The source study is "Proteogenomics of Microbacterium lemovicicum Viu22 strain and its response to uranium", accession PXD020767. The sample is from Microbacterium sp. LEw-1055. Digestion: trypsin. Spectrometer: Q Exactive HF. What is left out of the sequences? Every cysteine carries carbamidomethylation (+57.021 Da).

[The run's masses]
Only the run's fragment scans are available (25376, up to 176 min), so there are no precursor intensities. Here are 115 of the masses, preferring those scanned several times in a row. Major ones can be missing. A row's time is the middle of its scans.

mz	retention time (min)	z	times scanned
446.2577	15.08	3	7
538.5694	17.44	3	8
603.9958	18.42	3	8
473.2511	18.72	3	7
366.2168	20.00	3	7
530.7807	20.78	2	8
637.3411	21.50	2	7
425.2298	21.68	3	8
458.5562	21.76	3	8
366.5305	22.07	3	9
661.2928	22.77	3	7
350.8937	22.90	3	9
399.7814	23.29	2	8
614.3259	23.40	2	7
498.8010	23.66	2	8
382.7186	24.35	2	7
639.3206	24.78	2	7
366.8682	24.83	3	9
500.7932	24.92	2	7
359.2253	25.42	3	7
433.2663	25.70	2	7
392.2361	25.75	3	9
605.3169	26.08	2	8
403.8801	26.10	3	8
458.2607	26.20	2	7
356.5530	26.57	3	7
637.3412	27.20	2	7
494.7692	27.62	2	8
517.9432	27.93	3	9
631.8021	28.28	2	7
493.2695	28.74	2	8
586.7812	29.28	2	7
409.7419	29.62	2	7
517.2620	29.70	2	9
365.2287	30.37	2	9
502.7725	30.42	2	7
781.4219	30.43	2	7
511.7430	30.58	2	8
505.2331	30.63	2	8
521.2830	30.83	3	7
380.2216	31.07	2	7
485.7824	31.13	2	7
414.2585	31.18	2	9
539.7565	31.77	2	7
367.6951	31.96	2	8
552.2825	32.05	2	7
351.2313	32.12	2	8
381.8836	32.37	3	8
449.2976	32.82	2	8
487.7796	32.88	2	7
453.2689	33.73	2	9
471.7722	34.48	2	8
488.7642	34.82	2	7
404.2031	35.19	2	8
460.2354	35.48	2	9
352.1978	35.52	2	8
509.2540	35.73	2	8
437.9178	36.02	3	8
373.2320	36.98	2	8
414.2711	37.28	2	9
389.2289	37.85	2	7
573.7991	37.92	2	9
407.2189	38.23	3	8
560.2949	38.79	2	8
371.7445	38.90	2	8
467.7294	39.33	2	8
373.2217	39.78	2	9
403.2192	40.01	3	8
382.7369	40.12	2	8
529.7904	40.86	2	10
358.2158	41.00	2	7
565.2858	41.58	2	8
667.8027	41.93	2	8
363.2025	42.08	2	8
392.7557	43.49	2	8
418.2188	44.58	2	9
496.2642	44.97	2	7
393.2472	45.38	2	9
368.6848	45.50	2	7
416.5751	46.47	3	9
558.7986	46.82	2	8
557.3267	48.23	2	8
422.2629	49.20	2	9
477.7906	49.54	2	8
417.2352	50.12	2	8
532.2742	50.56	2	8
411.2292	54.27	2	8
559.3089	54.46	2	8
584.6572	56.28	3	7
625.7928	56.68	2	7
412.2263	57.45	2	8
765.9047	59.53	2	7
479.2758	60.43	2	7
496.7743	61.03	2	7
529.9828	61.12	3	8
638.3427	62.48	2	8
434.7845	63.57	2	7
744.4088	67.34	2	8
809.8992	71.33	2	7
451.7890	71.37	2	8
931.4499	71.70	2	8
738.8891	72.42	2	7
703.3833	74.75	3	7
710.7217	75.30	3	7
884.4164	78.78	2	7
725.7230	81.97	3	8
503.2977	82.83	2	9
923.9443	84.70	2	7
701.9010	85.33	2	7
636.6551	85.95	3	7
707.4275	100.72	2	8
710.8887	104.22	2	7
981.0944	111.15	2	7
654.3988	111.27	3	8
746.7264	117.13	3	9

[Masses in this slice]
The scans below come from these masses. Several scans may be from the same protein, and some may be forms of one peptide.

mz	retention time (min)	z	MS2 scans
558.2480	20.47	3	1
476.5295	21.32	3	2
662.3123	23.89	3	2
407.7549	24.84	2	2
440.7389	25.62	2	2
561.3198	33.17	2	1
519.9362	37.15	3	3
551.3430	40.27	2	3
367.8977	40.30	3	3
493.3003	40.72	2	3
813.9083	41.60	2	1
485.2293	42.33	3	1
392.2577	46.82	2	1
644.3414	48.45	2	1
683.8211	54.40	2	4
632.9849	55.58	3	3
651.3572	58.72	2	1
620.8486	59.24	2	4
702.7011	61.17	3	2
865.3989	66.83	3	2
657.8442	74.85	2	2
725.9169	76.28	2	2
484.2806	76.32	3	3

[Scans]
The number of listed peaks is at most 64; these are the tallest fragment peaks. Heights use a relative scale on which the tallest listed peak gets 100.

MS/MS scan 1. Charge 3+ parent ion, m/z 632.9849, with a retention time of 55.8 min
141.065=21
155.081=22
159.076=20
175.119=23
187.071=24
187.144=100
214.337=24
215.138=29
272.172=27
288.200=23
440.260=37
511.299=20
ID: GVPGFFVHGSNDTAAPAPR, 0.60
Annotated peaks:
m/z 175.119: y1
m/z 272.172: y2
m/z 440.260: y4
m/z 511.299: y5

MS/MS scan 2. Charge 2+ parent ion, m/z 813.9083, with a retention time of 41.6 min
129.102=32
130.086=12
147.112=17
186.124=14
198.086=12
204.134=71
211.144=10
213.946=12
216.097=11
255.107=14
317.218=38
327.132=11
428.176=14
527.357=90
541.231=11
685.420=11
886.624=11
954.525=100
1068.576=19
ID: GGTGSQANPGDGTPLLGK, 0.90
Annotated peaks:
m/z 129.102: y1-H2O
m/z 130.086: y1-NH3
m/z 147.112: y1
m/z 186.124: y2-H2O
m/z 198.086: b3-H2O
m/z 204.134: y2
m/z 211.144: int. PL
m/z 216.097: b3
m/z 255.107: b4-H2O
m/z 317.218: y3
m/z 327.132: int. PGDG
m/z 428.176: int. PGDGT
m/z 527.357: y5
m/z 541.231: b7-H2O
m/z 685.420: y7
m/z 954.525: y10
m/z 1068.576: y11

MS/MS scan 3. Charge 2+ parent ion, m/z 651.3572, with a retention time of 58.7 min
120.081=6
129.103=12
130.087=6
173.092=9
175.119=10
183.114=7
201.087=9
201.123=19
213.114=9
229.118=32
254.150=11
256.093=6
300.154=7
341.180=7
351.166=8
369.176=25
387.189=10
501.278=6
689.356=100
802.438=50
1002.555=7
ID: LDASILPATSASR, 0.99
Annotated peaks:
m/z 173.092: int. AT
m/z 175.119: y1
m/z 201.123: a2
m/z 229.118: b2
m/z 300.154: b3
m/z 369.176: b4-H2O
m/z 387.189: b4
m/z 689.356: y7
m/z 802.438: y8
m/z 1002.555: y10

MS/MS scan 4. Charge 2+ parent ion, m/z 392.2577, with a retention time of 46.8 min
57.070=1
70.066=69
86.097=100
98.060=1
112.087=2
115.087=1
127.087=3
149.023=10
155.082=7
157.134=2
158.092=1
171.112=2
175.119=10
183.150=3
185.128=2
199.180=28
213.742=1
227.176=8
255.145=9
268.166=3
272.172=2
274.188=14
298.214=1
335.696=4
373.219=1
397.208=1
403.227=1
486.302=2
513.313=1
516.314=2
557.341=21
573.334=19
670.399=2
ID: LLALTPR, 0.99
Annotated peaks:
m/z 70.066: imm P
m/z 86.097: imm L/I
m/z 112.087: imm R-NH3
m/z 157.134: int. LA-CO
m/z 158.092: y1-NH3
m/z 175.119: y1
m/z 185.128: int. LA
m/z 199.180: a2
m/z 227.176: b2
m/z 255.145: y2-NH3
m/z 272.172: y2
m/z 298.214: b3
m/z 373.219: y3
m/z 486.302: y4
m/z 557.341: y5
Apparently also in the isolation window: LPGLEVR (2+), giving b3 268.166, y2 274.188, y3 403.227, y4 516.314, y5 573.334

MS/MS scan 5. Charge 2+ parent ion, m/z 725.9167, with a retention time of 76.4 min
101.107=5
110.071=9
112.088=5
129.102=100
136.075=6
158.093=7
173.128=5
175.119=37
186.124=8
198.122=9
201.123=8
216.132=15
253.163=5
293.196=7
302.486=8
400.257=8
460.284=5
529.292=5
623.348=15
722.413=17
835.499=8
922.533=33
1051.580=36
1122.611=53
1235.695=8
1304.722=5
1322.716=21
ID: KSIAESIVYTALR, 0.99
Annotated peaks:
m/z 101.107: a1
m/z 112.088: imm R-NH3
m/z 136.075: imm Y
m/z 158.093: y1-NH3
m/z 173.128: int. SI-CO
m/z 175.119: y1
m/z 198.122: b2-H2O
m/z 201.123: int. SI
m/z 216.132: b2
m/z 400.257: b4
m/z 460.284: y4
m/z 529.292: b5
m/z 623.348: y5
m/z 722.413: y6
m/z 835.499: y7
m/z 922.533: y8
m/z 1051.580: y9
m/z 1122.611: y10
m/z 1235.695: y11
m/z 1304.722: y12-H2O
m/z 1322.716: y12

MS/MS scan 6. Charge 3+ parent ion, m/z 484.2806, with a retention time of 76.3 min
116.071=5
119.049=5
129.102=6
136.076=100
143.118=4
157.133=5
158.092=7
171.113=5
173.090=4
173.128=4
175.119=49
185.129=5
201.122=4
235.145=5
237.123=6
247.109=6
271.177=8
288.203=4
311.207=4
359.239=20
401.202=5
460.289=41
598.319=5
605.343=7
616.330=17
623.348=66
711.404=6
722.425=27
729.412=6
Same neutral mass as scan 5, in a different charge state and at about the same time. Shared peaks include scan 5's y1, y4, y5 and y6.
ID: KSIAESIVYTALR, 0.99
Annotated peaks:
m/z 136.076: imm Y
m/z 157.133: int. IA-CO
m/z 158.092: y1-NH3
m/z 173.090: int. TA
m/z 173.128: int. SI-CO
m/z 175.119: y1
m/z 185.129: int. IA
m/z 201.122: int. SI
m/z 271.177: y2-NH3
m/z 288.203: y2
m/z 311.207: b3-H2O
m/z 359.239: y3
m/z 401.202: int. SIAE
m/z 460.289: y4
m/z 598.319: b6-H2O
m/z 605.343: y5-H2O
m/z 616.330: b6
m/z 623.348: y5
m/z 711.404: b7-H2O
m/z 722.425: y6
m/z 729.412: b7

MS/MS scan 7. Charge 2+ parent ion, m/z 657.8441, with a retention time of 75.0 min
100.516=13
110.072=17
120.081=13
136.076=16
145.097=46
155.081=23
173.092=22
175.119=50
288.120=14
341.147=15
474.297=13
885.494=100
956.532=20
ID: ATADAPWQSVLR, 0.90
Annotated peaks:
m/z 145.097: a2
m/z 155.081: b2-H2O
m/z 173.092: b2
m/z 175.119: y1
m/z 288.120: int. TAD
m/z 341.147: b4-H2O
m/z 885.494: y7
m/z 956.532: y8

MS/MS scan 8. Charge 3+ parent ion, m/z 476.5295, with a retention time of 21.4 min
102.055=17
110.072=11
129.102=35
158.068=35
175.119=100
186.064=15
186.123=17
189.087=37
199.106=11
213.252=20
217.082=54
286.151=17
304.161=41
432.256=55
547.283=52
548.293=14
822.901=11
ID: TDGCVFDDDVER, 0.90
Protein: NADPH-dependent FMN reductase-like domain-containing protein (MTE01_02110, A0A4Y3QG78, Microbacterium testaceum)
Annotated peaks:
m/z 102.055: imm E
m/z 175.119: y1
m/z 189.087: a2
m/z 217.082: b2
m/z 286.151: y2-H2O
m/z 304.161: y2

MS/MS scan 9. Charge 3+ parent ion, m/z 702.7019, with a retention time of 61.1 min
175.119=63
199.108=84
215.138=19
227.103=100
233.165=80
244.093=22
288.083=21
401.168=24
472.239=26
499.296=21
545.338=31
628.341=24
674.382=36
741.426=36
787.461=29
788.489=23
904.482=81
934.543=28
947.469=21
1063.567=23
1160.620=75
ID: FIKDQDAGAPEFLELREK, 0.80; or FIADQDKGAPEFLELREK, 0.10
Annotated peaks for the leading candidate:
m/z 233.165: a2
m/z 244.093: int. DAG
m/z 545.338: y4
m/z 674.382: y5
m/z 787.461: y6
m/z 934.543: y7
m/z 1063.567: y8
m/z 1160.620: y9
Apparently also in the isolation window: LGDDVYLEQPVR (2+), giving y1 175.119, y4 499.296, y5 628.341, y6 741.426, y7 904.482

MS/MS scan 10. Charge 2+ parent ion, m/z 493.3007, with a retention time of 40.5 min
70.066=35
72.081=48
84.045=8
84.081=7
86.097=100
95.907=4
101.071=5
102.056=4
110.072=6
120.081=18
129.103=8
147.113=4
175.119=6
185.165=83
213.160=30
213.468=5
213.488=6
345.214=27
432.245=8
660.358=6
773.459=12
ID: LVIVESPTK, 0.99
Protein: Type I DNA topoisomerase (topA, A0ACD4B3D9, Microbacterium maritypicum)
Annotated peaks:
m/z 70.066: imm P
m/z 72.081: imm V
m/z 84.045: imm E-H2O
m/z 84.081: imm K-NH3
m/z 86.097: imm L/I
m/z 102.056: imm E
m/z 129.103: y1-H2O
m/z 147.113: y1
m/z 185.165: a2
m/z 213.160: b2
m/z 345.214: y3
m/z 432.245: y4
m/z 660.358: y6

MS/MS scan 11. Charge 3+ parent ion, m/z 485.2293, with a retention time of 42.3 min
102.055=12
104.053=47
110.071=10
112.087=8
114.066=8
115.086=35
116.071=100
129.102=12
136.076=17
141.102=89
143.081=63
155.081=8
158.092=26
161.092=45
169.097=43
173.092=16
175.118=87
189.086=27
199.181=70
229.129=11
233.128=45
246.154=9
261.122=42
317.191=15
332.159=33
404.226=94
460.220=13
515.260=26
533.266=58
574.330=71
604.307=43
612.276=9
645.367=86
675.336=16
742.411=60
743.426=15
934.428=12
ID: STPYAAGMAAESAAR, 0.99
Protein: Small ribosomal subunit protein uS11 (rpsK, A0A147F509, Microbacterium testaceum)
Annotated peaks:
m/z 102.055: imm E
m/z 104.053: imm M
m/z 112.087: imm R-NH3
m/z 136.076: imm Y
m/z 158.092: y1-NH3
m/z 161.092: a2
m/z 175.118: y1
m/z 189.086: b2
m/z 229.129: y2-NH3
m/z 246.154: y2
m/z 317.191: y3
m/z 332.159: int. PYA
m/z 404.226: y4
m/z 460.220: int. PYAAG
m/z 515.260: y5-H2O
m/z 533.266: y5
m/z 604.307: y6
m/z 675.336: y7
m/z 934.428: y10

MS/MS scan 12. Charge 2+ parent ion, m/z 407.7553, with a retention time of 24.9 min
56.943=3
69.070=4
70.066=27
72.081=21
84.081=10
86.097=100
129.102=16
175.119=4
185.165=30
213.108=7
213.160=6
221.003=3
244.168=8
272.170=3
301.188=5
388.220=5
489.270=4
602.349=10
ID: IVITSGPK, 0.98
Protein: FHA domain-containing protein (MTE01_18670, A0A4Y3QLF4, Microbacterium testaceum)
Annotated peaks:
m/z 70.066: imm P
m/z 72.081: imm V
m/z 84.081: imm K-NH3
m/z 86.097: imm L/I
m/z 129.102: y1-H2O
m/z 185.165: a2
m/z 213.160: b2
m/z 244.168: y2
m/z 301.188: y3
m/z 388.220: y4
m/z 489.270: y5
m/z 602.349: y6

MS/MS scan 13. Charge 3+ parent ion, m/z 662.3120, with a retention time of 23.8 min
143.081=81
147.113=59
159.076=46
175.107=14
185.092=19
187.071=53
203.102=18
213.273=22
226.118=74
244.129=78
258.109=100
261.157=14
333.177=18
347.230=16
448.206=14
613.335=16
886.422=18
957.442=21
ID: AADAADKAQDAASDAHETVK, 0.90
Annotated peaks:
m/z 143.081: b2
m/z 147.113: y1
m/z 159.076: int. AS
m/z 187.071: int. AD
m/z 244.129: int. DK
m/z 258.109: b3
m/z 347.230: y3
m/z 613.335: y5
m/z 886.422: y8
m/z 957.442: b10

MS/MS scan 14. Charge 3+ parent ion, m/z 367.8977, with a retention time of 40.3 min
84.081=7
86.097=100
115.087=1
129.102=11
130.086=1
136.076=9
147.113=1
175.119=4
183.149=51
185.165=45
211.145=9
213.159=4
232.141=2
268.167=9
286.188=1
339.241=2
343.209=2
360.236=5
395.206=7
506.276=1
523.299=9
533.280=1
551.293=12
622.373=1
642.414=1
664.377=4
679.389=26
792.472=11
ID: VIPLGVYGRK, 0.99
Protein: Aminopeptidase N (pepN, A0AAJ6ARN3, Microbacterium maritypicum)
Annotated peaks:
m/z 84.081: imm K-NH3
m/z 86.097: imm L/I
m/z 129.102: y1-H2O
m/z 130.086: y1-NH3
m/z 136.076: imm Y
m/z 147.113: y1
m/z 183.149: int. IP-CO
m/z 185.165: a2
m/z 211.145: int. IP
m/z 213.159: b2
m/z 268.167: int. PLG
m/z 286.188: y2-NH3
m/z 343.209: y3-NH3
m/z 360.236: y3
m/z 506.276: y4-NH3
m/z 523.299: y4
m/z 622.373: y5
m/z 679.389: y6
m/z 792.472: y7

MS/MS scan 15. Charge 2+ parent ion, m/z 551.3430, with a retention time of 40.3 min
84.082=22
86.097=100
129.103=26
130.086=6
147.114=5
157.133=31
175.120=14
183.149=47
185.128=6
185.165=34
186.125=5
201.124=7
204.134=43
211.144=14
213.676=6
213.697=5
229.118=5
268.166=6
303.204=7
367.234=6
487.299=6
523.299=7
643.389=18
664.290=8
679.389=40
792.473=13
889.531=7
The same neutral mass as scan 14, in a different charge state and at about the same time. Recurring here: scan 14's y1, y4, y6 and y7.
ID: VIPLGVYGRK, 0.99
Protein: Aminopeptidase N (pepN, A0AAJ6ARN3, Microbacterium maritypicum)
Annotated peaks:
m/z 84.082: imm K-NH3
m/z 86.097: imm L/I
m/z 129.103: y1-H2O
m/z 130.086: y1-NH3
m/z 147.114: y1
m/z 183.149: int. IP-CO
m/z 185.165: a2
m/z 211.144: int. IP
m/z 268.166: int. PLG
m/z 367.234: int. PLGV
m/z 523.299: y4
m/z 679.389: y6
m/z 792.473: y7
m/z 889.531: y8

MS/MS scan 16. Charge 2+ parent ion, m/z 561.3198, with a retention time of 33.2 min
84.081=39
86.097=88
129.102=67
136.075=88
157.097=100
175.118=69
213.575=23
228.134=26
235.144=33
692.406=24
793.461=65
ID: VGATTFELRK, 0.90
Protein: FHA domain-containing protein (MTE01_18670, A0A4Y3QLF4, Microbacterium testaceum)
Annotated peaks:
m/z 84.081: imm K-NH3
m/z 86.097: imm L/I
m/z 129.102: a2
m/z 157.097: b2
m/z 228.134: b3
m/z 692.406: y5
m/z 793.461: y6

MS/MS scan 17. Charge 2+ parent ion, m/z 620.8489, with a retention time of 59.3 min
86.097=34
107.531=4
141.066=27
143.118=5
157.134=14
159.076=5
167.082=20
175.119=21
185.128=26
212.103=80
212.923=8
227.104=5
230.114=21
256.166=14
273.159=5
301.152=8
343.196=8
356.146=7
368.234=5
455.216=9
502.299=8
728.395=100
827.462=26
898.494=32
ID: GTALAVPEEVVR, 0.99
Annotated peaks:
m/z 86.097: imm L/I
m/z 141.066: b2-H2O
m/z 157.134: int. AL-CO
m/z 159.076: b2
m/z 175.119: y1
m/z 185.128: int. AL
m/z 212.103: b3-H2O
m/z 227.104: int. PE
m/z 230.114: b3
m/z 256.166: int. ALA
m/z 343.196: b4
m/z 356.146: int. PEE
m/z 455.216: int. VPEE
m/z 502.299: y4
m/z 728.395: y6
m/z 827.462: y7
m/z 898.494: y8

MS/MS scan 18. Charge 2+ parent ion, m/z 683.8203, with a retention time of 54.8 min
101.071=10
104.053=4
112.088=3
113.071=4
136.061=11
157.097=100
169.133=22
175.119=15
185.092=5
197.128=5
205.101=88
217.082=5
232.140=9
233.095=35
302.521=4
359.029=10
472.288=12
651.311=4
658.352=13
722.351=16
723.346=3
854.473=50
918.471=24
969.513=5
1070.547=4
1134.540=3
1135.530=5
ID: TMTDPVADM[Oxidation]LTR, 0.90
Protein: Small ribosomal subunit protein uS8 (rpsH, A0A147EWJ9, Microbacterium testaceum)
Annotated peaks:
m/z 104.053: imm M
m/z 112.088: imm R-NH3
m/z 169.133: int. PV-CO
m/z 175.119: y1
m/z 197.128: int. PV
m/z 205.101: a2
m/z 217.082: int. TD
m/z 233.095: b2
m/z 472.288: y4-CH4SO
m/z 651.311: y5
m/z 658.352: y6-CH4SO
m/z 722.351: y6
m/z 854.473: y8-CH4SO
m/z 918.471: y8
m/z 1070.547: y10-CH4SO
m/z 1134.540: y10

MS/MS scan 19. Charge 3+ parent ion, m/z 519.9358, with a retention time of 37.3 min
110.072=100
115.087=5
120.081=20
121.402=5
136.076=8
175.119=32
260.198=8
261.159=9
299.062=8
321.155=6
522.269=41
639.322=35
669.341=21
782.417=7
ID: AARPQDHLFPSYR, 0.90
Annotated peaks:
m/z 110.072: imm H
m/z 115.087: a2
m/z 120.081: imm F
m/z 136.076: imm Y
m/z 175.119: y1
m/z 261.159: int. LF
m/z 321.155: y2-NH3
m/z 522.269: y4
m/z 639.322: b6
m/z 669.341: y5
m/z 782.417: y6

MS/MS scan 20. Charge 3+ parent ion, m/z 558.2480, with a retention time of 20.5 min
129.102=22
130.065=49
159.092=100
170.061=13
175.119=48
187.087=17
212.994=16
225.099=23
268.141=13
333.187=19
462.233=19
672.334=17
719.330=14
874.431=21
ID: SHQQSAWEQEEASR, 0.90
Annotated peaks:
m/z 159.092: imm W
m/z 175.119: y1
m/z 225.099: b2
m/z 333.187: y3
m/z 462.233: y4
m/z 719.330: y6

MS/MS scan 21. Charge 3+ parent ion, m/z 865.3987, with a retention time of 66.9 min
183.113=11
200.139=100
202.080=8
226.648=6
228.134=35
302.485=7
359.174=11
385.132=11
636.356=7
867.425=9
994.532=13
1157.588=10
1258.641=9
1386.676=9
ID: NLMNSTPDGDYQTYKTESGAFVR, 0.90
Annotated peaks:
m/z 200.139: a2
m/z 202.080: int. NS
m/z 228.134: b2
m/z 359.174: b3
m/z 385.132: int. PDGD
m/z 994.532: y9
m/z 1157.588: y10
m/z 1258.641: y11
m/z 1386.676: y12

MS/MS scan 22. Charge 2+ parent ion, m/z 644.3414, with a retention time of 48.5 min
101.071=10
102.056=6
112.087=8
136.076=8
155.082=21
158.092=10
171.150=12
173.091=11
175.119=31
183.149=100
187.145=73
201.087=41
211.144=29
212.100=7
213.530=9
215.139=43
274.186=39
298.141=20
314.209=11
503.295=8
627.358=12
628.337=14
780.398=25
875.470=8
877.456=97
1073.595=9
ID: AEPLPGGYTAVGR, 0.90
Annotated peaks:
m/z 102.056: imm E
m/z 112.087: imm R-NH3
m/z 136.076: imm Y
m/z 158.092: y1-NH3
m/z 173.091: a2
m/z 175.119: y1
m/z 201.087: b2
m/z 298.141: b3
m/z 503.295: y5
m/z 780.398: y8
m/z 877.456: y9

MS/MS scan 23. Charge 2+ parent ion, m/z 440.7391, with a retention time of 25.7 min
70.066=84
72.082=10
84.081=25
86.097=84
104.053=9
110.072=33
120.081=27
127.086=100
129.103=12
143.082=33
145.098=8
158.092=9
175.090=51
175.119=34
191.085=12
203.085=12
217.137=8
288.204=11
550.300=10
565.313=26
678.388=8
ID: MALLNYR, 0.55
Protein: Homoserine O-acetyltransferase (metXA, A0A147F7X1, Microbacterium testaceum), if the peptide is right
Annotated peaks:
m/z 86.097: imm L/I
m/z 104.053: imm M
m/z 158.092: y1-NH3
m/z 175.090: a2
m/z 175.119: y1
m/z 203.085: b2
m/z 565.313: y4
m/z 678.388: y5

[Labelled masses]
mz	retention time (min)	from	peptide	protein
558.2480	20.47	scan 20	SHQQSAWEQEEASR	-
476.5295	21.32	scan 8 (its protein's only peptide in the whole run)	TDGCVFDDDVER	NADPH-dependent FMN reductase-like domain-containing protein (A0A4Y3QG78) (rests on one peptide)
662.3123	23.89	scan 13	AADAADKAQDAASDAHETVK	-
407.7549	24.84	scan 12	IVITSGPK	FHA domain-containing protein (A0A4Y3QLF4)
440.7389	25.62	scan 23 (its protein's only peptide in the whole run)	MALLNYR (uncertain)	metXA, if the peptide is right (rests on one peptide)
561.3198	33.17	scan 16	VGATTFELRK	FHA domain-containing protein (A0A4Y3QLF4)
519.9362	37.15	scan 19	AARPQDHLFPSYR	-
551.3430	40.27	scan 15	VIPLGVYGRK	pepN
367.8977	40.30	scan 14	VIPLGVYGRK	pepN
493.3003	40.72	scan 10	LVIVESPTK	topA
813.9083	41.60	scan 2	GGTGSQANPGDGTPLLGK	-
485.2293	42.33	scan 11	STPYAAGMAAESAAR	rpsK
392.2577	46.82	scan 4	LLALTPR	-
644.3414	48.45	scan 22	AEPLPGGYTAVGR	-
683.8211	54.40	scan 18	TMTDPVADM[Oxidation]LTR	rpsH
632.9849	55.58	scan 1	GVPGFFVHGSNDTAAPAPR (uncertain)	-
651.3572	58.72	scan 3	LDASILPATSASR	-
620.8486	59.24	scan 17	GTALAVPEEVVR	-
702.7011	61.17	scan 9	FIKDQDAGAPEFLELREK (uncertain)	-
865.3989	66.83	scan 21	NLMNSTPDGDYQTYKTESGAFVR	-
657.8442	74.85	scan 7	ATADAPWQSVLR	-
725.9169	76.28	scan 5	KSIAESIVYTALR	-
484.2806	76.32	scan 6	KSIAESIVYTALR	-

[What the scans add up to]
- Scans 12 and 16: 2 peptides of FHA domain-containing protein (MTE01_18670, A0A4Y3QLF4, Microbacterium testaceum). These scans cover residues 88-95 and 170-179 of its 179 residues.